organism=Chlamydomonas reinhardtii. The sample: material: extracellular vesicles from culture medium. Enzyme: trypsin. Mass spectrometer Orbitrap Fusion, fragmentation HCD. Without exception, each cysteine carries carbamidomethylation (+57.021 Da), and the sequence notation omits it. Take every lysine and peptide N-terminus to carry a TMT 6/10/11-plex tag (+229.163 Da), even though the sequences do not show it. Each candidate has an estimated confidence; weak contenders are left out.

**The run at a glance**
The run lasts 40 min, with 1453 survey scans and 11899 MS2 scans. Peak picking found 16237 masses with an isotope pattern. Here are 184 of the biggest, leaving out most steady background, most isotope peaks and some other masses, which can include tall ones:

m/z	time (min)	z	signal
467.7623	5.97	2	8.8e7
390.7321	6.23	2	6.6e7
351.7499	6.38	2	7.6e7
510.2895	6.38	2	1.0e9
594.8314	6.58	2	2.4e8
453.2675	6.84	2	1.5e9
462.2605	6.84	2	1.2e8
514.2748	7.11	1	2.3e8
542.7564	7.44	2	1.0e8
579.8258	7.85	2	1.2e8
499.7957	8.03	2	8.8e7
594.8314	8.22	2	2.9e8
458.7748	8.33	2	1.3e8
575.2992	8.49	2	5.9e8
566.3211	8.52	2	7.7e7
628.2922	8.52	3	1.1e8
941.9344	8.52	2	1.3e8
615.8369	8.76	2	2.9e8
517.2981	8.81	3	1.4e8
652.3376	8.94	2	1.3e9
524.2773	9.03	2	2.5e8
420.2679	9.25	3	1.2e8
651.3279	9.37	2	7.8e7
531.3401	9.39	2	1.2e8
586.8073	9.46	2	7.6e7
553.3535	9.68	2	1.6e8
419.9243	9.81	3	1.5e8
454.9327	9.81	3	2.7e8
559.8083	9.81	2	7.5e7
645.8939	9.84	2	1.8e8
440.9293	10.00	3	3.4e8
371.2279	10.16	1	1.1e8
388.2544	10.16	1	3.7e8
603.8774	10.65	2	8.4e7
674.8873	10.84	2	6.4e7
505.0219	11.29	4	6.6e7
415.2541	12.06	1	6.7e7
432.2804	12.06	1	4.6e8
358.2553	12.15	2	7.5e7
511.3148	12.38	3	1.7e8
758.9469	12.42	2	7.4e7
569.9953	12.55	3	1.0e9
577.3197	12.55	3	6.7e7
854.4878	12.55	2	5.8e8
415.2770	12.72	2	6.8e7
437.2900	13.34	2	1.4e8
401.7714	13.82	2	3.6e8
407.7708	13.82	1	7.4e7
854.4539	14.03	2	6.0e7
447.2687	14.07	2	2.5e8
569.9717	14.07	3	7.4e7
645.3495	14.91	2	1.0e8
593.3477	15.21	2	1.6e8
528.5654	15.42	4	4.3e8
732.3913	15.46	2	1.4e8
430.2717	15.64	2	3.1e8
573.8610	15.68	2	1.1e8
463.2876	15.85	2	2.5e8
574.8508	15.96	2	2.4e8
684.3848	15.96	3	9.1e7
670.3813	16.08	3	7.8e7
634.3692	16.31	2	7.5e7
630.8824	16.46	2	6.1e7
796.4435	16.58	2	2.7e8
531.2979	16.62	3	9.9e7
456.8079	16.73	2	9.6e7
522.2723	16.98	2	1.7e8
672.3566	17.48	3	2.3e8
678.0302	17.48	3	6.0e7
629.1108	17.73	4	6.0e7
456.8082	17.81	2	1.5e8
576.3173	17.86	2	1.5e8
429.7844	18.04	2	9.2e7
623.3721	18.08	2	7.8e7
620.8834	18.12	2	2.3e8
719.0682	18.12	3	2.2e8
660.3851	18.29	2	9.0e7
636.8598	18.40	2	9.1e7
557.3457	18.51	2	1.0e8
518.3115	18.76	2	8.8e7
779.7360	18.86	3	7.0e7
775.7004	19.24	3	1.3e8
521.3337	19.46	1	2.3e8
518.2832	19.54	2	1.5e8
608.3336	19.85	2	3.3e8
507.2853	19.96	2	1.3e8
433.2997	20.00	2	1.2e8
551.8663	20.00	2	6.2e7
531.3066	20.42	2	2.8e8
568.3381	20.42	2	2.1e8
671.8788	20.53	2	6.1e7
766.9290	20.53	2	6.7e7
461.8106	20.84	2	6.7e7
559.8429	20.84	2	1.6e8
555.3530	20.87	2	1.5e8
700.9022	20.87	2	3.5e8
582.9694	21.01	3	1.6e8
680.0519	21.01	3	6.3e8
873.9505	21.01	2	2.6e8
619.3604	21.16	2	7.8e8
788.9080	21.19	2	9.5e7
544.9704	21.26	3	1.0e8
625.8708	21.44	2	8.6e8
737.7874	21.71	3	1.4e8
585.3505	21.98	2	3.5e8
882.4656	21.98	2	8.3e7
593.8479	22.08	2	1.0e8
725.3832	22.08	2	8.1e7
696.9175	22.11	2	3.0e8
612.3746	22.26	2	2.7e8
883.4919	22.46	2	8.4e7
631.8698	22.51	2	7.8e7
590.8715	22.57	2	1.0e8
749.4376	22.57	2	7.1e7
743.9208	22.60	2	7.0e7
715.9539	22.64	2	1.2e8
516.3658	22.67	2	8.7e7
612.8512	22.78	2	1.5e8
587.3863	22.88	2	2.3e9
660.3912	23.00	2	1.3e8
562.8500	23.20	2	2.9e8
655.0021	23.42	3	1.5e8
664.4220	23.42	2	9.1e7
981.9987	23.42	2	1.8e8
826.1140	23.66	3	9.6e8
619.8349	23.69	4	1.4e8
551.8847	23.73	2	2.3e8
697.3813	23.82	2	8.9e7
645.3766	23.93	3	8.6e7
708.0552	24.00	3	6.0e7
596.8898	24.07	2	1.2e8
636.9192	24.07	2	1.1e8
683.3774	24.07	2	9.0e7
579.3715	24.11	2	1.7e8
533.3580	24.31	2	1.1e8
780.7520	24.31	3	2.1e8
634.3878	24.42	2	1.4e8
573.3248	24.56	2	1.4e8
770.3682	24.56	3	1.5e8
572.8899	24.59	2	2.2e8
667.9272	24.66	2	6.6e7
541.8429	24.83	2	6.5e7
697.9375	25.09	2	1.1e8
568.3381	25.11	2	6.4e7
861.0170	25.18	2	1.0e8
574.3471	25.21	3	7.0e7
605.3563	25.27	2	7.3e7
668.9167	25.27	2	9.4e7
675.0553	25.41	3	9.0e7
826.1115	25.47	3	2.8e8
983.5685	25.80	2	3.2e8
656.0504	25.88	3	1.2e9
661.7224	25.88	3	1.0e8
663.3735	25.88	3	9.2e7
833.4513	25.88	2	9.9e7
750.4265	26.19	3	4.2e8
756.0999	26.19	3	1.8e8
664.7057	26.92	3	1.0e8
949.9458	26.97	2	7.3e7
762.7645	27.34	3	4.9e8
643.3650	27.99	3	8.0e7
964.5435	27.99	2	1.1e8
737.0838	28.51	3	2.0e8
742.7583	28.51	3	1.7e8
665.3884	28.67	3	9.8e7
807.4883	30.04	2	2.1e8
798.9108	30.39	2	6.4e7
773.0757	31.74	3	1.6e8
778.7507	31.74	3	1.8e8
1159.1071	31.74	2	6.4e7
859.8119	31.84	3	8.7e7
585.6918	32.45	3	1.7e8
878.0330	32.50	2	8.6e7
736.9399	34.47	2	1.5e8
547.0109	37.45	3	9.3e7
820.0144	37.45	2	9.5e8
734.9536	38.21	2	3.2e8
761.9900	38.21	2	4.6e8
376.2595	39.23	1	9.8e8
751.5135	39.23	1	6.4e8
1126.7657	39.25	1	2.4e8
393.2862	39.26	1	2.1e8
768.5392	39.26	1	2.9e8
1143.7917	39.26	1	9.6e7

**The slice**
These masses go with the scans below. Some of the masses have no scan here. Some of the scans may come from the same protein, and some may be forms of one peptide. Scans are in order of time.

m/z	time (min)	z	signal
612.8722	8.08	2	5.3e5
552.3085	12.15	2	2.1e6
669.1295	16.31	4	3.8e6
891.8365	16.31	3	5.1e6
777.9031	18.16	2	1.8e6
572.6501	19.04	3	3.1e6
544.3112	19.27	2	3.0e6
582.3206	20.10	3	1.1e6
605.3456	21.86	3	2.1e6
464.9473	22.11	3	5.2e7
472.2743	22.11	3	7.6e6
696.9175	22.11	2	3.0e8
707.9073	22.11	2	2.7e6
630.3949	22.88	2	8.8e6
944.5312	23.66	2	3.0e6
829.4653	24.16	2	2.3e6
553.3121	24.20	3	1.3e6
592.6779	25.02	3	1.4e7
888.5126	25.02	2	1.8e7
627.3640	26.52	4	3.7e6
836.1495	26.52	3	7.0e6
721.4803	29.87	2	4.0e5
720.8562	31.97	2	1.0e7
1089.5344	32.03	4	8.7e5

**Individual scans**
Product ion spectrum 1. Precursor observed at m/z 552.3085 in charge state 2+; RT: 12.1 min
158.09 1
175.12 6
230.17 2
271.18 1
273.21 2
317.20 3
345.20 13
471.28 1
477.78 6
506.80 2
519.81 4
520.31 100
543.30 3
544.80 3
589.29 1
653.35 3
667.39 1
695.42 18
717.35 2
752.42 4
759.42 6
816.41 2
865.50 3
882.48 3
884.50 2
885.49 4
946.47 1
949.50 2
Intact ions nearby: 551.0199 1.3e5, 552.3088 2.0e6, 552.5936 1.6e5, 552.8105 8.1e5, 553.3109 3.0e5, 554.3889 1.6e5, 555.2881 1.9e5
What each peak is: 175.12 (y1 +R), 759.42 (y6), 345.20 (b1 +D), 589.29 (b3 +PM[+15.9949]), 717.35 (b4 +Q), 816.41 (b5 +V), 158.09 (y1-NH3), 271.18 (y2-NH3), 695.42 (y6-CH4SO), 653.35 (b4-CH4SO), 752.42 (b5-CH4SO), 865.50 (b6-CH4SO), 317.20 (a1), 520.31 (precursor-CH4SO++), 543.30 (precursor-H2O++), 230.17 (whole tag)
Proposed sequence: DPM[+15.9949]QVLR
Conf.: 99%
Runners-up: none
From: Ribulose bisphosphate carboxylase small subunit, chloroplastic 1 (RBCS1, P00873) (or a close relative)

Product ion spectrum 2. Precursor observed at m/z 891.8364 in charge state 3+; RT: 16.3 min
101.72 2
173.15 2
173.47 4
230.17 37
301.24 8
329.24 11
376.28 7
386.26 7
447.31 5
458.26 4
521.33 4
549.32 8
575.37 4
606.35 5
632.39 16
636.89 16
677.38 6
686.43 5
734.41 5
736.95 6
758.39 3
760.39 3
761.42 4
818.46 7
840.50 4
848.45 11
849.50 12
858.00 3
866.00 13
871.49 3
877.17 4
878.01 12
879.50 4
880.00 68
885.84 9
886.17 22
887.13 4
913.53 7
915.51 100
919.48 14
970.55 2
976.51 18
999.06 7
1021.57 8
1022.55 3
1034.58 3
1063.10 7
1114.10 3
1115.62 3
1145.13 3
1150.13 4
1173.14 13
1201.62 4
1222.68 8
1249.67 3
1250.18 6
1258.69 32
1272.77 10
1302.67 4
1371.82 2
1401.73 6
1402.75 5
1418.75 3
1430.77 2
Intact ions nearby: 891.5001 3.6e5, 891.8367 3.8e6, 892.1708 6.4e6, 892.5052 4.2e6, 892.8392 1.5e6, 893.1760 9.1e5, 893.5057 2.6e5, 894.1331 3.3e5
What each peak is: 376.28 (y1 +K), 447.31 (y2 +A), 575.37 (y4 +GA), 632.39 (y5 +G), 818.46 (y7 +GE), 915.51 (y8 +P), 458.26 (y8++), 1272.77 (y9 +K), 636.89 (y9++), 1371.82 (y10 +V), 686.43 (y10++), 736.95 (y11++ +T), 849.50 (y13++ +PQ), 878.01 (y14++ +G), 913.53 (y15++ +A), 970.55 (y16++ +N), 999.06 (y17++ +G), 1034.58 (y18++ +A), 1063.10 (y19++ +G), 1173.14 (y21++ +GY), 329.24 (b1 +V), 386.26 (b2 +G), 549.32 (b3 +Y), 606.35 (b4 +G), 677.38 (b5 +A), 734.41 (b6 +G), 848.45 (b7 +N), 919.48 (b8 +A), 976.51 (b9 +G), 1201.62 (b11 +PQ), 1302.67 (b12 +T), 1401.73 (b13 +V), 880.00 (b14++ +K), 1021.57 (b17++ +PGE), 1114.10 (b20++ +GGA), 840.50 (y13-H2O++), 871.49 (b14-NH3++), 301.24 (a1), 521.33 (a3), 886.17 (precursor-NH3+++), 230.17 (whole tag)
Proposed sequence: VGYGAGNAGPQTVKPGEGGAAK
Conf.: 99%
Runners-up: none
From: a variant or close relative of GTP-binding protein YPTC4 (YPTC4, Q39570)

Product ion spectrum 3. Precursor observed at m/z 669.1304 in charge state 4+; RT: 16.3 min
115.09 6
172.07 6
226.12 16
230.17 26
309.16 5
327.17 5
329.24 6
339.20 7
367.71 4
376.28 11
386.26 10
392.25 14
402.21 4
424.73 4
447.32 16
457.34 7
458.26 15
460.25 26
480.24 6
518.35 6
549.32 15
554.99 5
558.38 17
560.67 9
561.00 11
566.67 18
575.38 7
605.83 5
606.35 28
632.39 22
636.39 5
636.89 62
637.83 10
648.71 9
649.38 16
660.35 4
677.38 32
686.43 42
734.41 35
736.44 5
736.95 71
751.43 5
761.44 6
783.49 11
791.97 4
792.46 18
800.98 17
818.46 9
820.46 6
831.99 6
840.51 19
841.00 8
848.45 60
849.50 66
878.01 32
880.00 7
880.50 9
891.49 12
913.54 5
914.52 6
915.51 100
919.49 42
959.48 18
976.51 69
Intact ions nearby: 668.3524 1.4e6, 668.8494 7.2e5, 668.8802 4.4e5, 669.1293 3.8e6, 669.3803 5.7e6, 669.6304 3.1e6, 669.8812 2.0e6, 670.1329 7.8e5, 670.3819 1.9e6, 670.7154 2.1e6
The same neutral mass as scan 2, in a different charge state and at about the same time. Recurring here: that scan's y7, y8, y8++, y9++, y10++, y11++, y14++ and y15++.
What each peak is: 376.28 (y1 +K), 447.32 (y2 +A), 518.35 (y3 +A), 575.38 (y4 +G), 632.39 (y5 +G), 761.44 (y6 +E), 818.46 (y7 +G), 915.51 (y8 +P), 458.26 (y8++), 636.89 (y9++ +K), 686.43 (y10++ +V), 736.95 (y11++ +T), 800.98 (y12++ +Q), 566.67 (y13+++ +P), 878.01 (y14++ +G), 913.54 (y15++ +A), 329.24 (b1 +V), 386.26 (b2 +G), 549.32 (b3 +Y), 606.35 (b4 +G), 677.38 (b5 +A), 734.41 (b6 +G), 848.45 (b7 +N), 919.49 (b8 +A), 976.51 (b9 +G), 880.00 (b14++), 791.97 (y12-H2O++), 792.46 (y12-NH3++), 841.00 (y13-NH3++), 959.48 (b9-NH3), 820.46 (a7), 891.49 (a8), 172.07 (internal GN), 226.12 (internal PQ), 309.16 (internal PQT-H2O), 327.17 (internal PQT), 457.34 (internal VK), 558.38 (internal TVK), 783.49 (internal PQTVK), 230.17 (whole tag), 880.50 (b14++ 13C)
Proposed sequence: VGYGAGNAGPQTVKPGEGGAAK
Conf.: 99%
Runners-up: none
From: a variant or close relative of GTP-binding protein YPTC4 (YPTC4, Q39570)

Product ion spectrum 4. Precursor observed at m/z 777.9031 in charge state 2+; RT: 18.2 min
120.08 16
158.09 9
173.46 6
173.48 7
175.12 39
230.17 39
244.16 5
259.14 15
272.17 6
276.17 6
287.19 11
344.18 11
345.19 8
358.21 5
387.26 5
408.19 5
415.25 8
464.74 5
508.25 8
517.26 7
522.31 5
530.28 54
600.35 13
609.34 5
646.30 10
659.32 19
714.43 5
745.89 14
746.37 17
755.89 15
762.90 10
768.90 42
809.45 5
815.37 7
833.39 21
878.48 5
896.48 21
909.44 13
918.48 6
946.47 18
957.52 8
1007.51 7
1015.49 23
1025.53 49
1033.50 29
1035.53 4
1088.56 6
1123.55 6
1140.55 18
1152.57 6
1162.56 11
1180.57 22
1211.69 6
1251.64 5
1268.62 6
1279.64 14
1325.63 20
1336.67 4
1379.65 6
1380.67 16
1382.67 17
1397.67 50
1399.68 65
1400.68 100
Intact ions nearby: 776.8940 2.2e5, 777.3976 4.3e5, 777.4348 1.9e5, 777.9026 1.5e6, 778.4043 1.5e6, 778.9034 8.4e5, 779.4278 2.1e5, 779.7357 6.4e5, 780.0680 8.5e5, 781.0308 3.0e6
What each peak is: 175.12 (y1 +R), 276.17 (y2 +T), 522.31 (y4 +FV), 609.34 (y5 +S), 809.45 (y7 +SL), 896.48 (y8 +S), 1025.53 (y9 +E), 1140.55 (y10 +D), 1268.62 (y11 +Q), 287.19 (b1 +G), 415.25 (b2 +Q), 530.28 (b3 +D), 659.32 (b4 +E), 746.37 (b5 +S), 833.39 (b6 +S), 946.47 (b7 +L), 1033.50 (b8 +S), 1180.57 (b9 +F), 1279.64 (b10 +V), 1380.67 (b11 +T), 158.09 (y1-NH3), 259.14 (y2-NH3), 358.21 (y3-NH3), 878.48 (y8-H2O), 1007.51 (y9-H2O), 1123.55 (y10-NH3), 815.37 (b6-H2O), 1015.49 (b8-H2O), 1162.56 (b9-H2O), 387.26 (a2), 918.48 (a7), 1152.57 (a9), 768.90 (precursor-H2O++), 120.08 (immonium F), 230.17 (whole tag)
Proposed sequence: GQDESSLSFVTR
Conf.: 99%
Runners-up: none
From: Uncharacterized protein (CHLRE_12g486800v5, A8IL55)

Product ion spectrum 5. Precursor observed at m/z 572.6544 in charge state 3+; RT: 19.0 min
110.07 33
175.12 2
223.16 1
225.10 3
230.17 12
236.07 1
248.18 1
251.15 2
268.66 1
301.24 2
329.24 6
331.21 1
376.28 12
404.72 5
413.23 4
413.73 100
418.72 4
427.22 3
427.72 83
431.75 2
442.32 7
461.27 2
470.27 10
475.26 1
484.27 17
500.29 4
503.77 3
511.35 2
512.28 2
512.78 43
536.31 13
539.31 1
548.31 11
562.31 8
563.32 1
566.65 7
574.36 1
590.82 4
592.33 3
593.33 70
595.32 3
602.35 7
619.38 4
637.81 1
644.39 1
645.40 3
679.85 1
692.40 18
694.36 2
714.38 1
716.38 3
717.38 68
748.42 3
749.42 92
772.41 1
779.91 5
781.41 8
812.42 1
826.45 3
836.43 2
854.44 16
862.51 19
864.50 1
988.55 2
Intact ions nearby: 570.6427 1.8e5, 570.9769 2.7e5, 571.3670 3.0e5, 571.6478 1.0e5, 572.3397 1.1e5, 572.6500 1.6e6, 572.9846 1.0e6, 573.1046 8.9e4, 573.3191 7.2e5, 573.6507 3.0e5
What each peak is: 376.28 (y1 +K), 536.31 (y2 +C), 268.66 (y2++), 593.33 (y3 +G), 692.40 (y4 +V), 749.42 (y5 +G), 862.51 (y6 +L), 431.75 (y6++), 500.29 (y7++ +H), 637.81 (y9++ +CD), 694.36 (y10++ +I), 329.24 (b1 +V), 442.32 (b2 +I), 602.35 (b3 +C), 717.38 (b4 +D), 854.44 (b5 +H), 427.72 (b5++), 484.27 (b6++ +L), 512.78 (b7++ +G), 562.31 (b8++ +V), 590.82 (b9++ +G), 836.43 (b5-H2O), 418.72 (b5-H2O++), 475.26 (b6-H2O++), 503.77 (b7-H2O++), 301.24 (a1), 574.36 (a3), 826.45 (a5), 566.65 (precursor-H2O+++), 223.16 (internal HL-CO), 251.15 (internal HL), 110.07 (immonium H), 230.17 (whole tag)
Proposed sequence: VICDHLGVGCK
Conf.: 90%
Runners-up: none
From: UDP-arabinopyranose mutase (EZY11, A2PZC2)

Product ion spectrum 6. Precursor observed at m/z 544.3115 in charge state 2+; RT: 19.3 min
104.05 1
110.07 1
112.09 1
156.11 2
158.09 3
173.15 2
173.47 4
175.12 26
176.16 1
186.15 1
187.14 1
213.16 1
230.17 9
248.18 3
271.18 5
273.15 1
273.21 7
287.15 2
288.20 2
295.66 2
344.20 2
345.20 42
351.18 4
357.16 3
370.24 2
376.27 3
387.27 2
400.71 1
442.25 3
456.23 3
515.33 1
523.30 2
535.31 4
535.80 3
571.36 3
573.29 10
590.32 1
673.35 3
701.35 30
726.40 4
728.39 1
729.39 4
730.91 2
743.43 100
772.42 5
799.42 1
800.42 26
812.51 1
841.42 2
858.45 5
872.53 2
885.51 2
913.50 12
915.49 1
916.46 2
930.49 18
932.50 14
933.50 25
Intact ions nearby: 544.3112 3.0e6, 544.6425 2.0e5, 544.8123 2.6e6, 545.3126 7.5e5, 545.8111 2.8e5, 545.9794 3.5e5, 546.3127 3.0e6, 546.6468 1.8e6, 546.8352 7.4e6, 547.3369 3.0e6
Relative to scan 1, this peptide measures about 15.99 Da lighter. Shared peaks include scan 1's b1 and y1. Shifted by that mass: scan 1's b3 to 573.29, b4 to 701.35, b5 to 800.42, y6 to 743.43.
What each peak is: 175.12 (y1 +R), 288.20 (y2 +L), 387.27 (y3 +V), 515.33 (y4 +Q), 743.43 (y6 +PM), 345.20 (b1 +D), 442.25 (b2 +P), 573.29 (b3 +M), 701.35 (b4 +Q), 800.42 (b5 +V), 913.50 (b6 +L), 158.09 (y1-NH3), 271.18 (y2-NH3), 370.24 (y3-NH3), 726.40 (y6-NH3), 772.42 (a5), 885.51 (a6), 535.31 (precursor-H2O++), 535.80 (precursor-NH3++), 213.16 (internal VL), 357.16 (internal PMQ), 456.23 (internal PMQV), 104.05 (immonium M), 112.09 (immonium R-NH3), 230.17 (whole tag)
Proposed sequence: DPMQVLR
Conf.: 99%
Runners-up: none
From: Ribulose bisphosphate carboxylase small subunit, chloroplastic 1 (RBCS1, P00873) (or a close relative)

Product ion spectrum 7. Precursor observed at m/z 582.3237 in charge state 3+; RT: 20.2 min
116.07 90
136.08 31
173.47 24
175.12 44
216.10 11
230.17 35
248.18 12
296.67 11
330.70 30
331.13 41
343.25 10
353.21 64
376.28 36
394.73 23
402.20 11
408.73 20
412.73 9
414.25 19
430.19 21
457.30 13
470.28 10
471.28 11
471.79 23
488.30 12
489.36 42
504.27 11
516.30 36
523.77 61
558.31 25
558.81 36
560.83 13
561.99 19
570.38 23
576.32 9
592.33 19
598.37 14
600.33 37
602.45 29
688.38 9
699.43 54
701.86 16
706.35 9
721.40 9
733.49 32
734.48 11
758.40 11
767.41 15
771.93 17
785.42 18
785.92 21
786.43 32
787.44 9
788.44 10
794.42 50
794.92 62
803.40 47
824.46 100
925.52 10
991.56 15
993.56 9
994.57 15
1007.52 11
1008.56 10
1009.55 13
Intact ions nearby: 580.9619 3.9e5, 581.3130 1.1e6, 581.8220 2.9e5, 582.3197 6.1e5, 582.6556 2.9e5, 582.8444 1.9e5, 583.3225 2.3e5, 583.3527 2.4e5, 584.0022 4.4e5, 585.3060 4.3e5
What each peak is: 175.12 (y1 +R), 504.27 (y4 +ISE), 706.35 (y5 +W[+15.9949]), 803.40 (y6 +P), 402.20 (y6++), 523.77 (y8++ +SR), 701.86 (y11++ +NLE), 343.25 (b1 +I), 457.30 (b2 +N), 570.38 (b3 +L), 699.43 (b4 +E), 471.79 (b6++ +SR), 721.40 (b10++), 785.92 (b11++ +E), 925.52 (b6-NH3), 576.32 (precursor-H2O+++), 230.17 (whole tag), 786.43 (b11++ 13C)
Proposed sequence: INLESRPW[+15.9949]ISER
Conf.: 70%
Runners-up: something unlisted (prob. 30%)
From: 30S ribosomal protein 3, chloroplastic (CHLRE_02g083950v5, A8I8A3), if the peptide is right

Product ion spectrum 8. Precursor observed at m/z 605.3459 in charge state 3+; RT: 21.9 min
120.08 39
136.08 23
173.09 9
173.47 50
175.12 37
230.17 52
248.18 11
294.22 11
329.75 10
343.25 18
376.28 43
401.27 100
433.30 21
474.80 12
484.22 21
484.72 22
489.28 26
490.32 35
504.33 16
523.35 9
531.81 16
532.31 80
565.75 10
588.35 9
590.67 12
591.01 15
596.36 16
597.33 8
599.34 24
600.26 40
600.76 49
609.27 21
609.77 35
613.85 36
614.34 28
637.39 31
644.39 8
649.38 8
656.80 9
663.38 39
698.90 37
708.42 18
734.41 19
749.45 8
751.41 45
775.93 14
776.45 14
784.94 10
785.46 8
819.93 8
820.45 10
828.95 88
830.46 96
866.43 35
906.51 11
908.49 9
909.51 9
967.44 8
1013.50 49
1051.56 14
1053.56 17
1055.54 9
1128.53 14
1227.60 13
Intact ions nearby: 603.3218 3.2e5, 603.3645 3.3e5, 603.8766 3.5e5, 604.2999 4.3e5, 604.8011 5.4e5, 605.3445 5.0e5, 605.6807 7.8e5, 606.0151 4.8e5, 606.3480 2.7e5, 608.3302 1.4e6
What each peak is: 175.12 (y1 +R), 489.28 (y5), 588.35 (y6 +V), 751.41 (y7 +Y), 866.43 (y8 +D), 1013.50 (y9 +F), 1128.53 (y10 +D), 1227.60 (y11 +V), 294.22 (b1++ +K), 401.27 (b3++ +VD), 474.80 (b4++ +F), 532.31 (b5++ +D), 613.85 (b6++ +Y), 663.38 (b7++ +V), 698.90 (b8++ +A), 734.41 (b9++ +A), 784.94 (b10++ +T), 820.45 (b11++ +A), 775.93 (b10-H2O++), 599.34 (precursor-H2O+++), 173.09 (internal AT), 120.08 (immonium F), 136.08 (immonium Y), 230.17 (whole tag)
Proposed sequence: KVDFDYVAATAR
Conf.: 99%
Runners-up: none
From: NAD(P)-binding domain-containing protein (CHLRE_16g672050v5, A8J3E5)

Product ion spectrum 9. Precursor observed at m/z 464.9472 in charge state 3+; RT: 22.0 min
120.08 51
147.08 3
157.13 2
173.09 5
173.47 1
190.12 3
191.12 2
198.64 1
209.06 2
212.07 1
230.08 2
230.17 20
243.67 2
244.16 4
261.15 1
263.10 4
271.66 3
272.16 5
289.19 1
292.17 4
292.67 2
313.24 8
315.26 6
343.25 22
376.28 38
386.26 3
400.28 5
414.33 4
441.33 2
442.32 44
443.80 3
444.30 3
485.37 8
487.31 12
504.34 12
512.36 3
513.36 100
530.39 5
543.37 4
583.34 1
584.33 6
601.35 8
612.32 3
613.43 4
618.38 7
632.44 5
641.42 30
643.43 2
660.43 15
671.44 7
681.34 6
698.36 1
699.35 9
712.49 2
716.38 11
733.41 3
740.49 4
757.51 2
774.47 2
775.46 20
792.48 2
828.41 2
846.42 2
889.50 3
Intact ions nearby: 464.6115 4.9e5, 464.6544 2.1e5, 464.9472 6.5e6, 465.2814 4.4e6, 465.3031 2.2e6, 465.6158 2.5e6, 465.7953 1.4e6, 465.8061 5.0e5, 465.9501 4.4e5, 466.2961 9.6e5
What each peak is: 376.28 (y1 +K), 504.34 (y2 +Q), 618.38 (y3 +N), 733.41 (y4 +D), 343.25 (b1 +L), 442.32 (b2 +V), 513.36 (b3 +A), 660.43 (b4 +F), 775.46 (b5 +D), 889.50 (b6 +N), 487.31 (y2-NH3), 244.16 (y2-NH3++), 601.35 (y3-NH3), 716.38 (y4-NH3), 315.26 (a1), 414.33 (a2), 485.37 (a3), 632.44 (a4), 230.08 (internal DN), 263.10 (internal FD), 120.08 (immonium F), 230.17 (whole tag)
Proposed sequence: LVAFDNQK
Conf.: 99%
Runners-up: none
From: Ribulose bisphosphate carboxylase small subunit, chloroplastic 1 (RBCS1, P00873) (or a close relative)

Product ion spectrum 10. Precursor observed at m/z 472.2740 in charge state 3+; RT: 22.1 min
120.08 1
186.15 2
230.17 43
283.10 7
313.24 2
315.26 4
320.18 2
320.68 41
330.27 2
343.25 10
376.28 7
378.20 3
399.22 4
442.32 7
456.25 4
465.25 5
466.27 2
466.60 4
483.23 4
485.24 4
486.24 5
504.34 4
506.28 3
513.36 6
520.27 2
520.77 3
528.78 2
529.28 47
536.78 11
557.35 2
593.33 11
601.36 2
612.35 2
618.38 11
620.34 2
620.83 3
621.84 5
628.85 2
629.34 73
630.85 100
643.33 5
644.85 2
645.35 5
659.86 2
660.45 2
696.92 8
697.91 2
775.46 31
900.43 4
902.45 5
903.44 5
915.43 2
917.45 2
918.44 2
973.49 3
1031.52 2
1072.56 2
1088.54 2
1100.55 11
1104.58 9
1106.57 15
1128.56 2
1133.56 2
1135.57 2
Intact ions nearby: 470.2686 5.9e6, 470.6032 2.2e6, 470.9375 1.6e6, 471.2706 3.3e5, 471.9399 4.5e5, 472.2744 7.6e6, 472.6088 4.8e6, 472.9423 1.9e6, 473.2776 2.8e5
What each peak is: 376.28 (y1 +K), 504.34 (y2 +Q), 618.38 (y3 +N), 378.20 (y4++ +D[+21.9819]), 973.49 (y6 +AF), 1072.56 (y7 +V), 536.78 (y7++), 343.25 (b1 +L), 442.32 (b2 +V), 513.36 (b3 +A), 601.36 (y3-NH3), 315.26 (a1), 466.27 (precursor-H2O+++), 466.60 (precursor-NH3+++), 120.08 (immonium F), 230.17 (whole tag)
Proposed sequence: LVAFDNQK, carrying a sodium ion in place of a proton (+21.982 Da) at an undetermined site
Conf.: 40%
Runners-up: something unlisted (prob. 60%)
From: Ribulose bisphosphate carboxylase small subunit, chloroplastic 1 (RBCS1, P00873) (or a close relative), if the peptide is right

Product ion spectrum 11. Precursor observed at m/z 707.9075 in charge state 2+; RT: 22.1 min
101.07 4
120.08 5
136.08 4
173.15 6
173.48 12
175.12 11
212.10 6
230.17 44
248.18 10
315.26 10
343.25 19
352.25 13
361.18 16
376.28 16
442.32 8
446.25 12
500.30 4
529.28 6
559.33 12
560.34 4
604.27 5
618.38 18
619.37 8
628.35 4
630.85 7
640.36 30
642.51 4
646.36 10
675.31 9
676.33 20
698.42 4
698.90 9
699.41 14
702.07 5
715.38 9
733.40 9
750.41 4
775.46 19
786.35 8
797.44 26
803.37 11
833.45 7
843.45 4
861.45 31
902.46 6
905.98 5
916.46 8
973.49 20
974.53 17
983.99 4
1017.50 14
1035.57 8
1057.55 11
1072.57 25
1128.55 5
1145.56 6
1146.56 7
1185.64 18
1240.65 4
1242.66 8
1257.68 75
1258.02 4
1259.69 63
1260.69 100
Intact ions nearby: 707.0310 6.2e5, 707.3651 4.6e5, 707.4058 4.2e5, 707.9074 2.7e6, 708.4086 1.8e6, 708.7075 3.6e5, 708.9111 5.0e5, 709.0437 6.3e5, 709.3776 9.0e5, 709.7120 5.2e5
Against scan 9, the neutral mass is about 21.98 Da heavier. Shared peaks include that scan's b1, b2, y1 and y3. Shifted by that mass: that scan's b5 to 797.44.
What each peak is: 376.28 (y1 +K), 618.38 (y3 +NQ), 902.46 (y5 +FD[+21.9819]), 973.49 (y6 +A), 1072.57 (y7 +V), 343.25 (b1 +L), 442.32 (b2 +V), 797.44 (b5 +AFD[+21.9819]), 315.26 (a1), 698.90 (precursor-H2O++), 101.07 (immonium Q), 120.08 (immonium F), 230.17 (whole tag)
Proposed sequence: LVAFDNQK with a sodium ion in place of a proton (+21.982 Da); the site is not settled
Conf.: 90%
Runners-up: none
From: Ribulose bisphosphate carboxylase small subunit, chloroplastic 1 (RBCS1, P00873) (or a close relative)

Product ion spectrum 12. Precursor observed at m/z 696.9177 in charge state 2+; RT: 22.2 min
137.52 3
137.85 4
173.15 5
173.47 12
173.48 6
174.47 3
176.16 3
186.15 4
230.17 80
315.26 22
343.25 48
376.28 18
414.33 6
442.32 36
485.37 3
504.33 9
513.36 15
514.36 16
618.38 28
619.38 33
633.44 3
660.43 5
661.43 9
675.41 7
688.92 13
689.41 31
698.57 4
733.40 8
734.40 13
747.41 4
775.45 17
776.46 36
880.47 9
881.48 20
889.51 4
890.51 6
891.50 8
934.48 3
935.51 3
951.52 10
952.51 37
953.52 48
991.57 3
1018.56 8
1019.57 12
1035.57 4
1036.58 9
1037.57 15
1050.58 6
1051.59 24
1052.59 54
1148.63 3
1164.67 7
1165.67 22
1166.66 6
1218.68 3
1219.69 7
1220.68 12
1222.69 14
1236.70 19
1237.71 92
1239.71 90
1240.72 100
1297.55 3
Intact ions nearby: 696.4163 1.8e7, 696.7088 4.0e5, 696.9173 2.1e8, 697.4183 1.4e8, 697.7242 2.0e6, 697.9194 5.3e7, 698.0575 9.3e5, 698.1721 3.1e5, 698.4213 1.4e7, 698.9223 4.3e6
The same neutral mass as scan 9, at another charge and at about the same time. Recurring here: that scan's b2, b3, b4, b5, y1, y2, y3 and y4.
What each peak is: 376.28 (y1 +K), 504.33 (y2 +Q), 618.38 (y3 +N), 733.40 (y4 +D), 880.47 (y5 +F), 951.52 (y6 +A), 1050.58 (y7 +V), 343.25 (b1 +L), 442.32 (b2 +V), 513.36 (b3 +A), 660.43 (b4 +F), 775.45 (b5 +D), 934.48 (y6-NH3), 315.26 (a1), 414.33 (a2), 485.37 (a3), 230.17 (whole tag)
Proposed sequence: LVAFDNQK
Conf.: 99%
Runners-up: none
From: Ribulose bisphosphate carboxylase small subunit, chloroplastic 1 (RBCS1, P00873) (or a close relative)

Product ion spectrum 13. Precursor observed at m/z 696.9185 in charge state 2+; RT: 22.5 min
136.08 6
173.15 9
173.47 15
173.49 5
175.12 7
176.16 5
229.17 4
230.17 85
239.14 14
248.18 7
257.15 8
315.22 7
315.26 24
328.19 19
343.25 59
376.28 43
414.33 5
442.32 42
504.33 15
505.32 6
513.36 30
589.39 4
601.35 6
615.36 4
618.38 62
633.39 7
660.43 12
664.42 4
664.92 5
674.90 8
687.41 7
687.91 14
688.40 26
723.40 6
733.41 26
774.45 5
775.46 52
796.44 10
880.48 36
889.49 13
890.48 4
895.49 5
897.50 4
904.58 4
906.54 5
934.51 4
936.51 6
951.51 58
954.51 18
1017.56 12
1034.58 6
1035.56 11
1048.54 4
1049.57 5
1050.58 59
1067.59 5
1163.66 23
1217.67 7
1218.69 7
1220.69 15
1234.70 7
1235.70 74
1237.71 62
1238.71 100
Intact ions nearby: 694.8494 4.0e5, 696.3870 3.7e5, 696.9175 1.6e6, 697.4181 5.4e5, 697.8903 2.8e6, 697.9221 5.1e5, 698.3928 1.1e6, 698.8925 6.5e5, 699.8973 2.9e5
The same precursor as scan 12 and at about the same time. Shared peaks include that scan's b5, y1, y2, y3, y4, y5, y6 and y7.
What each peak is: 376.28 (y1 +K), 504.33 (y2 +Q), 618.38 (y3 +N), 733.41 (y4 +D), 880.48 (y5 +F), 951.51 (y6 +A), 1050.58 (y7 +V), 343.25 (b1 +L), 442.32 (b2 +V), 513.36 (b3 +A), 660.43 (b4 +F), 775.46 (b5 +D), 889.49 (b6 +N), 1017.56 (b7 +Q), 601.35 (y3-NH3), 315.26 (a1), 414.33 (a2), 687.91 (precursor-H2O++), 688.40 (precursor-NH3++), 230.17 (whole tag)
Proposed sequence: LVAFDNQK
Conf.: 99%
Runners-up: none
From: Ribulose bisphosphate carboxylase small subunit, chloroplastic 1 (RBCS1, P00873) (or a close relative)

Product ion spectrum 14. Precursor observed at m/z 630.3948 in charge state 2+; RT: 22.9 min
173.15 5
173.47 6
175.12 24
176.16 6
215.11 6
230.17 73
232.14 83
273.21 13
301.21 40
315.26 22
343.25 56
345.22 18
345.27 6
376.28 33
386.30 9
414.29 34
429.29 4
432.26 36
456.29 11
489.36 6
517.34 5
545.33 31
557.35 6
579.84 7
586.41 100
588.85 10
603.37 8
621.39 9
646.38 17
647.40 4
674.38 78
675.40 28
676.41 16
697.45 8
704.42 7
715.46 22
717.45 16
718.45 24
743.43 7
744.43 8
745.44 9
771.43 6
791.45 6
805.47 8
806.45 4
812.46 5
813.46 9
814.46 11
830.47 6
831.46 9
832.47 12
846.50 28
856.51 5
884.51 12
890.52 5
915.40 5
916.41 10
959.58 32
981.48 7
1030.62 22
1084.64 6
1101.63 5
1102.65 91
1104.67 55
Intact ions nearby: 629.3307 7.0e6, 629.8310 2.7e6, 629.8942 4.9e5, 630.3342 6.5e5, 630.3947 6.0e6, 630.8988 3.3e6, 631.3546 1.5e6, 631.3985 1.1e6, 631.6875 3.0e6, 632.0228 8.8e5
What each peak is: 376.28 (y1 +K), 489.36 (y2 +L), 586.41 (y3 +P), 715.46 (y4 +E), 846.50 (y5 +M), 959.58 (y6 +L), 301.21 (b1 +A), 414.29 (b2 +L), 545.33 (b3 +M), 674.38 (b4 +E), 771.43 (b5 +P), 884.51 (b6 +L), 697.45 (y4-H2O), 273.21 (a1), 386.30 (a2), 517.34 (a3), 646.38 (a4), 743.43 (a5), 621.39 (precursor-H2O++), 230.17 (whole tag)
Proposed sequence: ALMEPLK
Conf.: 99%
Runners-up: none
From: 30S ribosomal protein 3, chloroplastic (CHLRE_02g083950v5, A8I8A3)

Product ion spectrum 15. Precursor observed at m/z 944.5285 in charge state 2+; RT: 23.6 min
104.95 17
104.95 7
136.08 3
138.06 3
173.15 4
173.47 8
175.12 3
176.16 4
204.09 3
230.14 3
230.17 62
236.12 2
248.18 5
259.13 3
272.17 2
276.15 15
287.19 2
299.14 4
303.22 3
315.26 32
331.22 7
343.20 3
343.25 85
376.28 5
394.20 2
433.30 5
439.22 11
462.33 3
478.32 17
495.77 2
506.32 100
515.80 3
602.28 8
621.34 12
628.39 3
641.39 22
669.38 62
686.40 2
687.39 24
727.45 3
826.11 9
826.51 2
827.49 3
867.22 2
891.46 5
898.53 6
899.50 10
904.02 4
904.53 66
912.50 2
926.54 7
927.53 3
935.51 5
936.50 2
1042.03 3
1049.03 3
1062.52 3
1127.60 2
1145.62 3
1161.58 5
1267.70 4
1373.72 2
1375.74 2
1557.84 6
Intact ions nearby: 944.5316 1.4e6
What each peak is: 175.12 (y1 +R), 621.34 (y5), 1062.52 (y10), 1161.58 (y11 +V), 1373.72 (y13 +LV), 1557.84 (y15 +PS), 331.22 (b1 +T), 628.39 (b4 +PSL), 727.45 (b5 +V), 826.51 (b6 +V), 1267.70 (b11), 303.22 (a1), 935.51 (precursor-H2O++), 136.08 (immonium Y), 230.17 (whole tag)
Proposed sequence: TPSLVVASPADSPVYR
Conf.: 50%
Runners-up: something unlisted (prob. 50%)
From: EGF-like domain-containing protein (CHLRE_16g690095v5, A0A2K3CW78), if the peptide is right

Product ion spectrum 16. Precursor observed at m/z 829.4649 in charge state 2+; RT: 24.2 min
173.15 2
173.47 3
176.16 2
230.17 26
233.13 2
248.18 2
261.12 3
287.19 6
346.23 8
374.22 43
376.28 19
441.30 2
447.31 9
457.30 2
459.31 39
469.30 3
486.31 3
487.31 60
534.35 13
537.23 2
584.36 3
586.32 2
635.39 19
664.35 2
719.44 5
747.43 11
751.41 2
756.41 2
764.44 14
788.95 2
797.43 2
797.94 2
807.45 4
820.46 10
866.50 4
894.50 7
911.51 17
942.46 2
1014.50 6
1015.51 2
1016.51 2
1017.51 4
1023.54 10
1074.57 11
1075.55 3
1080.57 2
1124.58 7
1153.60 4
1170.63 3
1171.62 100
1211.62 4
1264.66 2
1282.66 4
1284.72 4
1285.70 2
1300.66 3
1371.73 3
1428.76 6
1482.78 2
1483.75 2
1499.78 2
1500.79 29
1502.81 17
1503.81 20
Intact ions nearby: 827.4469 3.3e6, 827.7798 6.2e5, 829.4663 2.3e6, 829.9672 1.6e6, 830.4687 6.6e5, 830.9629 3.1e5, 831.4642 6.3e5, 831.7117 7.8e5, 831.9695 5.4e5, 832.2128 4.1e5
What each peak is: 376.28 (y1 +K), 447.31 (y2 +A), 534.35 (y3 +S), 635.39 (y4 +T), 764.44 (y5 +E), 911.51 (y6 +F), 1074.57 (y7 +Y), 1171.62 (y8 +P), 586.32 (y8++), 1284.72 (y9 +I), 1371.73 (y10 +S), 287.19 (b1 +G), 374.22 (b2 +S), 487.31 (b3 +I), 584.36 (b4 +P), 747.43 (b5 +Y), 894.50 (b6 +F), 1023.54 (b7 +E), 1124.58 (b8 +T), 1211.62 (b9 +S), 1282.66 (b10 +A), 1153.60 (y8-H2O), 469.30 (b3-H2O), 1264.66 (b10-H2O), 346.23 (a2), 459.31 (a3), 866.50 (a6), 820.46 (precursor-H2O++), 233.13 (internal PY-CO), 261.12 (internal PY), 537.23 (internal PYFE), 230.17 (whole tag)
Proposed sequence: GSIPYFETSAK
Conf.: 99%
Runners-up: none
From: GTP-binding protein YPTC5 (YPTC5, Q39573)

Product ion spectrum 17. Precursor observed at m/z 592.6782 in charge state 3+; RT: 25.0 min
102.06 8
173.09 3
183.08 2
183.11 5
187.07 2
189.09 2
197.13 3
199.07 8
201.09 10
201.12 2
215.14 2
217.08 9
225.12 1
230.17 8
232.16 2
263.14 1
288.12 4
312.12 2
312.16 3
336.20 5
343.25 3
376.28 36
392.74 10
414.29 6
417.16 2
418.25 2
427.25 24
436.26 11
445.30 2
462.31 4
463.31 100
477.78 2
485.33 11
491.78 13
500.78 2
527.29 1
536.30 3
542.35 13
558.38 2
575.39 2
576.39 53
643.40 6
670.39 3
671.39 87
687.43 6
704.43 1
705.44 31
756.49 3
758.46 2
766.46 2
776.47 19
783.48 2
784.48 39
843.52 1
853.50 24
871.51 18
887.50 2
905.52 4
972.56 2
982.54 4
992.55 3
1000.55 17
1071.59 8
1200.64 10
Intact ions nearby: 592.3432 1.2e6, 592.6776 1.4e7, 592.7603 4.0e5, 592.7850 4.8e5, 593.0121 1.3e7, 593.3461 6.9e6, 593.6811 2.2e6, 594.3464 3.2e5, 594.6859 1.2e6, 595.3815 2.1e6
What each peak is: 376.28 (y1 +K), 463.31 (y2 +S), 232.16 (y2++), 576.39 (y3 +L), 705.44 (y4 +E), 776.47 (y5 +A), 905.52 (y6 +E), 992.55 (y7 +S), 343.25 (b1 +L), 414.29 (b2 +A), 485.33 (b3 +A), 542.35 (b4 +G), 671.39 (b5 +E), 784.48 (b6 +L), 871.51 (b7 +S), 1000.55 (b8 +E), 1071.59 (b9 +A), 1200.64 (b10 +E), 445.30 (y2-H2O), 558.38 (y3-H2O), 687.43 (y4-H2O), 758.46 (y5-H2O), 887.50 (y6-H2O), 766.46 (b6-H2O), 853.50 (b7-H2O), 982.54 (b8-H2O), 643.40 (a5), 756.49 (a6), 843.52 (a7), 972.56 (a8), 173.09 (internal EA-CO), 183.08 (internal EA-H2O), 187.07 (internal GE), 189.09 (internal SE-CO), 199.07 (internal SE-H2O), 201.09 (internal EA), 217.08 (internal SE), 288.12 (internal SEA), 417.16 (internal SEAE), 102.06 (immonium E), 230.17 (whole tag)
Proposed sequence: LAAGELSEAELSK
Conf.: 99%
Runners-up: none
From: 30S ribosomal protein 3, chloroplastic (CHLRE_02g083950v5, A8I8A3)

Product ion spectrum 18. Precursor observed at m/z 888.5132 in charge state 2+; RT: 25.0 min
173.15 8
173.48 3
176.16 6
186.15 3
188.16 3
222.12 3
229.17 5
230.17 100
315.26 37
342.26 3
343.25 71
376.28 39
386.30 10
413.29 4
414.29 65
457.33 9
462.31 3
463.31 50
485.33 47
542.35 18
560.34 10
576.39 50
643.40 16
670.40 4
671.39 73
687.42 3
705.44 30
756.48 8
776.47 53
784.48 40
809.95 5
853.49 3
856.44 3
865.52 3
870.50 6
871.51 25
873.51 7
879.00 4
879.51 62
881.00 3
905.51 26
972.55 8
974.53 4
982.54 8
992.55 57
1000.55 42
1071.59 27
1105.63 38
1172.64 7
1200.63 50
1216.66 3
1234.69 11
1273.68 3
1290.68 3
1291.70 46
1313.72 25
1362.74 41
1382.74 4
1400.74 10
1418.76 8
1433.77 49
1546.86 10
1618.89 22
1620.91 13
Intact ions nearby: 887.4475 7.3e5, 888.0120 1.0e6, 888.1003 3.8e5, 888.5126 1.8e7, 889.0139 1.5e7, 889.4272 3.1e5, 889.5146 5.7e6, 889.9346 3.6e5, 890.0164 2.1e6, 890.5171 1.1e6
Same neutral mass as scan 17, at another charge and at about the same time. Recurring here: scan 17's b10, y1, y2, y3, y4, y5, y6 and y7.
What each peak is: 376.28 (y1 +K), 463.31 (y2 +S), 576.39 (y3 +L), 705.44 (y4 +E), 776.47 (y5 +A), 905.51 (y6 +E), 992.55 (y7 +S), 1105.63 (y8 +L), 1234.69 (y9 +E), 1291.70 (y10 +G), 1362.74 (y11 +A), 1433.77 (y12 +A), 343.25 (b1 +L), 414.29 (b2 +A), 485.33 (b3 +A), 542.35 (b4 +G), 671.39 (b5 +E), 784.48 (b6 +L), 871.51 (b7 +S), 1000.55 (b8 +E), 1071.59 (b9 +A), 1200.63 (b10 +E), 1313.72 (b11 +L), 1400.74 (b12 +S), 687.42 (y4-H2O), 974.53 (y7-H2O), 1216.66 (y9-H2O), 1273.68 (y10-H2O), 853.49 (b7-H2O), 982.54 (b8-H2O), 1382.74 (b12-H2O), 315.26 (a1), 386.30 (a2), 457.33 (a3), 643.40 (a5), 756.48 (a6), 972.55 (a8), 1172.64 (a10), 879.51 (precursor-H2O++), 230.17 (whole tag)
Proposed sequence: LAAGELSEAELSK
Conf.: 99%
Runners-up: none
From: 30S ribosomal protein 3, chloroplastic (CHLRE_02g083950v5, A8I8A3)

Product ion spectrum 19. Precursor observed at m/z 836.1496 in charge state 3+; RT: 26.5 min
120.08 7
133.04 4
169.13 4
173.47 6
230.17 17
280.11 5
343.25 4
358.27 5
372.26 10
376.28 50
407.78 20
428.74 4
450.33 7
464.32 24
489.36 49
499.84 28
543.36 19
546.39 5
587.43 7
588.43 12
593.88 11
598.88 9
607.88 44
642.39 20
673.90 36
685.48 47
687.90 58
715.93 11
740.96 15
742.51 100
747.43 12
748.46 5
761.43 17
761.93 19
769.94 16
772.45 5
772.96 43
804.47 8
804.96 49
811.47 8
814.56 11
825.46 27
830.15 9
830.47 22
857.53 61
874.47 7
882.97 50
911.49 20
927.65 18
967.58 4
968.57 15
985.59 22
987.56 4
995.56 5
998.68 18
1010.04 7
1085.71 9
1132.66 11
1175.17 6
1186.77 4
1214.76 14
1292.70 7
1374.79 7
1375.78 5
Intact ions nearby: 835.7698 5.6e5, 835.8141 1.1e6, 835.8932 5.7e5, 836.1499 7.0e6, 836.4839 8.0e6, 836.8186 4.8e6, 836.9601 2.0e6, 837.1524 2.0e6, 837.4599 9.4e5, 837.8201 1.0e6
What each peak is: 376.28 (y1 +K), 489.36 (y2 +L), 588.43 (y3 +V), 685.48 (y4 +P), 343.25 (y4++), 742.51 (y5 +G), 857.53 (y6 +D), 985.59 (y7 +Q), 1132.66 (y8 +F), 1292.70 (y9 +C), 587.43 (b1 +K), 372.26 (b3++ +GV), 814.56 (b4 +A), 407.78 (b4++), 927.65 (b5 +L), 464.32 (b5++), 998.68 (b6 +A), 499.84 (b6++), 1085.71 (b7 +S), 543.36 (b7++), 1214.76 (b8 +E), 607.88 (b8++), 1374.79 (b9 +C), 687.90 (b9++), 761.43 (b10++ +F), 825.46 (b11++ +Q), 882.97 (b12++ +D), 911.49 (b13++ +G), 358.27 (y1-H2O), 967.58 (y7-H2O), 968.57 (y7-NH3), 598.88 (b8-H2O++), 874.47 (b12-NH3++), 830.15 (precursor-H2O+++), 830.47 (precursor-NH3+++), 120.08 (immonium F), 133.04 (immonium C(cam)), 230.17 (whole tag), 761.93 (b10++ 13C)
Proposed sequence: KGVALASECFQDGPVLK
Conf.: 99%
Runners-up: none
From: Uncharacterized protein (CHLRE_10g448977v5, A0A2K3DB23)

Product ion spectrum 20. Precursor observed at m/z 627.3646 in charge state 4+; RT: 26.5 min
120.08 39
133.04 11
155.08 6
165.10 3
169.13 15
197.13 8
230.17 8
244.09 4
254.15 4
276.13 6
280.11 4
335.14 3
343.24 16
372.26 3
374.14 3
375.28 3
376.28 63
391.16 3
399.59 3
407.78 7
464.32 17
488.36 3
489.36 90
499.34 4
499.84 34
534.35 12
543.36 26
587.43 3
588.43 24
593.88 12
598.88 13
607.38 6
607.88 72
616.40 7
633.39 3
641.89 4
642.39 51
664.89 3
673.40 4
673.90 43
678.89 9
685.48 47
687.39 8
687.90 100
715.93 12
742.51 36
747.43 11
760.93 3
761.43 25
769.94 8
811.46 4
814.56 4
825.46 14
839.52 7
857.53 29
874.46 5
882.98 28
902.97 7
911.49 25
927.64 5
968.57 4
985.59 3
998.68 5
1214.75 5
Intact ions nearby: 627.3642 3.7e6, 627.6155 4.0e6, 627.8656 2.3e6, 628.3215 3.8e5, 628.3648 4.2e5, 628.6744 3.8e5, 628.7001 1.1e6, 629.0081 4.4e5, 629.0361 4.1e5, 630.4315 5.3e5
The same neutral mass as scan 19, at another charge and at about the same time. Recurring here: scan 19's y1, y2, y3, y4, y4++, y5, y6 and y7.
What each peak is: 376.28 (y1 +K), 489.36 (y2 +L), 588.43 (y3 +V), 685.48 (y4 +P), 343.24 (y4++), 742.51 (y5 +G), 857.53 (y6 +D), 985.59 (y7 +Q), 587.43 (b1 +K), 372.26 (b3++ +GV), 814.56 (b4 +A), 407.78 (b4++), 927.64 (b5 +L), 464.32 (b5++), 998.68 (b6 +A), 499.84 (b6++), 543.36 (b7++ +S), 1214.75 (b8 +E), 607.88 (b8++), 687.90 (b9++ +C), 761.43 (b10++ +F), 825.46 (b11++ +Q), 882.98 (b12++ +D), 911.49 (b13++ +G), 839.52 (y6-H2O), 968.57 (y7-NH3), 534.35 (b7-H2O++), 598.88 (b8-H2O++), 678.89 (b9-H2O++), 874.46 (b12-NH3++), 902.97 (b13-NH3++), 155.08 (internal GP), 169.13 (internal PV-CO), 197.13 (internal PV), 244.09 (internal QD), 254.15 (internal GPV), 276.13 (internal FQ), 391.16 (internal FQD), 120.08 (immonium F), 133.04 (immonium C(cam)), 230.17 (whole tag)
Proposed sequence: KGVALASECFQDGPVLK
Conf.: 99%
Runners-up: none
From: Uncharacterized protein (CHLRE_10g448977v5, A0A2K3DB23)

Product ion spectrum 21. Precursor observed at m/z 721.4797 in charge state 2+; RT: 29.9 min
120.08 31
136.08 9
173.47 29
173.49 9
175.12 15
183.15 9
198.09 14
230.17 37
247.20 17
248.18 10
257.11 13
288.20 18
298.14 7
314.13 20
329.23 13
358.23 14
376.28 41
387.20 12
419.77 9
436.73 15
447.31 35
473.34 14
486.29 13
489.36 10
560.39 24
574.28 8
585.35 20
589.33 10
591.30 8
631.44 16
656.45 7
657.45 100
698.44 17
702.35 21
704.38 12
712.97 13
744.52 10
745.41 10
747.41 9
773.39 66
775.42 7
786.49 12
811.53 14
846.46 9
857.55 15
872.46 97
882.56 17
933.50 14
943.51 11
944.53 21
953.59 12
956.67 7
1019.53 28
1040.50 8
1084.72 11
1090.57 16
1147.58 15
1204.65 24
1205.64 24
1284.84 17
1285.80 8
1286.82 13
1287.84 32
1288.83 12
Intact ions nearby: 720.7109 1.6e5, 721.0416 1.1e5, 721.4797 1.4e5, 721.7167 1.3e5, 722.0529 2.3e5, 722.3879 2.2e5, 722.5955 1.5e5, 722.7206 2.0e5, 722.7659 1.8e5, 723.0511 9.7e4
What each peak is: 376.28 (y1 +K), 489.36 (y2 +L), 560.39 (y3 +A), 631.44 (y4 +A), 744.52 (y5 +L), 956.67 (y7 +VL), 1084.72 (y8 +Q), 358.23 (b1 +Q), 486.29 (b2 +Q), 585.35 (b3 +V), 698.44 (b4 +L), 811.53 (b5 +L), 882.56 (b6 +A), 953.59 (b7 +A), 712.97 (precursor-NH3++), 230.17 (whole tag)
Proposed sequence: QQVLLAALK
Conf.: 99%
Runners-up: none
From: C2 NT-type domain-containing protein (CHLRE_10g446000v5, A0A2K3DAU8)

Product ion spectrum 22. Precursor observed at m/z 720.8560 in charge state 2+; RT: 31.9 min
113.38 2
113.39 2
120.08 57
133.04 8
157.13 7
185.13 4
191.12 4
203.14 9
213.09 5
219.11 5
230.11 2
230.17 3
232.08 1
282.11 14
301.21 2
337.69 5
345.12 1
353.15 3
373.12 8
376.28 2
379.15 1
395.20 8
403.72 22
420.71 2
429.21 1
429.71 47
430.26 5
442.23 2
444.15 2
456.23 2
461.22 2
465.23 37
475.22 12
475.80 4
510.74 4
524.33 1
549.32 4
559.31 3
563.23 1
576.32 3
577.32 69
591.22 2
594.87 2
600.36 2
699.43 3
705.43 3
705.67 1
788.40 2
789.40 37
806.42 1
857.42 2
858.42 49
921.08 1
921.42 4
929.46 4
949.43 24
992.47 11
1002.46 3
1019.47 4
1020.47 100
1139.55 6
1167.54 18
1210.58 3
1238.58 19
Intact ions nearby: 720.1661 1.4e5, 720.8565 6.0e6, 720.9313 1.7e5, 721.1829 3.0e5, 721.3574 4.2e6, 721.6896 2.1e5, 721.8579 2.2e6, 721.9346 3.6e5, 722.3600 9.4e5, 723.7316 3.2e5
What each peak is: 203.14 (y2 +IA), 301.21 (b1 +A), 430.26 (b2 +E), 577.32 (b3 +F), 789.40 (b5 +PD), 949.43 (b6 +C), 1020.47 (b7 +A), 1167.54 (b8 +F), 1238.58 (b9 +A), 185.13 (y2-H2O), 559.31 (b3-H2O), 1002.46 (b7-H2O), 549.32 (a3), 992.47 (a7), 1139.55 (a8), 1210.58 (a9), 191.12 (internal AF-CO), 213.09 (internal PD), 219.11 (internal AF), 232.08 (internal CA), 373.12 (internal PDC), 379.15 (internal CAF), 444.15 (internal PDCA), 591.22 (internal PDCAF), 120.08 (immonium F), 133.04 (immonium C(cam)), 230.17 (whole tag)
Proposed sequence: AEFPDCAFAIA
Conf.: 99%
Runners-up: none
From: 30S ribosomal protein 3, chloroplastic (CHLRE_02g083950v5, A8I8A3)

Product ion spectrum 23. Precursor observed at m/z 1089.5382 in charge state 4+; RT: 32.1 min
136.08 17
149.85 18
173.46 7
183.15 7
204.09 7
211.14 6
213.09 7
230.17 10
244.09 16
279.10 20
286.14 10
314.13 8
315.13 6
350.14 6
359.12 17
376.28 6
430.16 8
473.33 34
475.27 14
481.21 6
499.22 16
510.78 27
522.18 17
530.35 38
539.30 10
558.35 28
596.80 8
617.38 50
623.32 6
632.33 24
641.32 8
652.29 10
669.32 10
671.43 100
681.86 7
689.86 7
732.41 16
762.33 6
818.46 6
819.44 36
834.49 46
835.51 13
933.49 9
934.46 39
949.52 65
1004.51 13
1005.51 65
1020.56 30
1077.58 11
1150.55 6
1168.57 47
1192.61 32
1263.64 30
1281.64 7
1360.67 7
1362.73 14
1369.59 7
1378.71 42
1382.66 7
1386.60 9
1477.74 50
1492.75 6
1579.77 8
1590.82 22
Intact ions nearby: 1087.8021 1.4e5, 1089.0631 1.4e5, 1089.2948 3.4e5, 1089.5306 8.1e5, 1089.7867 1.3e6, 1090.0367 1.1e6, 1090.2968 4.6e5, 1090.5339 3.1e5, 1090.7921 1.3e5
What each peak is: no ion series assigned
Proposed sequence: no reliable match

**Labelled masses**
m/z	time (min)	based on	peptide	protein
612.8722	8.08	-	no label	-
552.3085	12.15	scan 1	DPM[+15.9949]QVLR	RBCS1 (or a close relative)
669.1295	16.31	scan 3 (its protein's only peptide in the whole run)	VGYGAGNAGPQTVKPGEGGAAK	a variant or close relative of YPTC4 (rests on one peptide)
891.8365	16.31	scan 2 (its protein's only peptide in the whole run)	VGYGAGNAGPQTVKPGEGGAAK	a variant or close relative of YPTC4 (rests on one peptide)
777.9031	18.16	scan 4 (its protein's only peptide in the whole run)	GQDESSLSFVTR	Uncharacterized protein (A8IL55) (rests on one peptide)
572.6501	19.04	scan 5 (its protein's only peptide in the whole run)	VICDHLGVGCK	EZY11 (rests on one peptide)
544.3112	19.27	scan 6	DPMQVLR	RBCS1 (or a close relative)
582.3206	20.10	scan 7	INLESRPW[+15.9949]ISER (uncertain)	30S ribosomal protein 3, chloroplastic (A8I8A3), if the peptide is right
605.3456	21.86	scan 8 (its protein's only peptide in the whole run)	KVDFDYVAATAR	NAD(P)-binding domain-containing protein (A8J3E5) (rests on one peptide)
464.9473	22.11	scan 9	LVAFDNQK	RBCS1 (or a close relative)
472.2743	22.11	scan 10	LVAFDNQK and a sodium ion in place of a proton (+21.982 Da), position not fixed by the fragments (only a guess)	RBCS1 (or a close relative), if the peptide is right
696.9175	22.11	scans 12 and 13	LVAFDNQK	RBCS1 (or a close relative)
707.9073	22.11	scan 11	LVAFDNQK plus a sodium ion in place of a proton (+21.982 Da), site not determined	RBCS1 (or a close relative)
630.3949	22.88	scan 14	ALMEPLK	30S ribosomal protein 3, chloroplastic (A8I8A3)
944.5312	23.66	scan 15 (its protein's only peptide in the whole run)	TPSLVVASPADSPVYR (only a guess)	EGF-like domain-containing protein (A0A2K3CW78), if the peptide is right (rests on one peptide)
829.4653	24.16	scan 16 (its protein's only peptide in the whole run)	GSIPYFETSAK	YPTC5 (rests on one peptide)
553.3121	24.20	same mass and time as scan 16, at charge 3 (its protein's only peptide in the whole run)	GSIPYFETSAK	YPTC5 (rests on one peptide)
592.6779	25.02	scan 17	LAAGELSEAELSK	30S ribosomal protein 3, chloroplastic (A8I8A3)
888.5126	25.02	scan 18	LAAGELSEAELSK	30S ribosomal protein 3, chloroplastic (A8I8A3)
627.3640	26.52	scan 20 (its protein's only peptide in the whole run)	KGVALASECFQDGPVLK	Uncharacterized protein (A0A2K3DB23) (rests on one peptide)
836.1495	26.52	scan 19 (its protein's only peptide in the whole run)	KGVALASECFQDGPVLK	Uncharacterized protein (A0A2K3DB23) (rests on one peptide)
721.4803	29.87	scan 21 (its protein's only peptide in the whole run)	QQVLLAALK	C2 NT-type domain-containing protein (A0A2K3DAU8) (rests on one peptide)
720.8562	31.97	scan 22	AEFPDCAFAIA	30S ribosomal protein 3, chloroplastic (A8I8A3)
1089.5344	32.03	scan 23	no label	-

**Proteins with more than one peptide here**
- Scans 1, 6, 9, 11, 12 and 13: 2 peptides of Ribulose bisphosphate carboxylase small subunit, chloroplastic 1 (RBCS1, P00873). These scans cover residues 130-136 and 152-159 of its 185 residues. Each could also come from a close relative. Scan 10 may belong here too.
- Scans 14, 17, 18 and 22: 3 peptides of 30S ribosomal protein 3, chloroplastic (CHLRE_02g083950v5, A8I8A3). These scans cover residues 114-126, 162-168 and 288-298 of its 298 residues. Scan 7 may belong here too.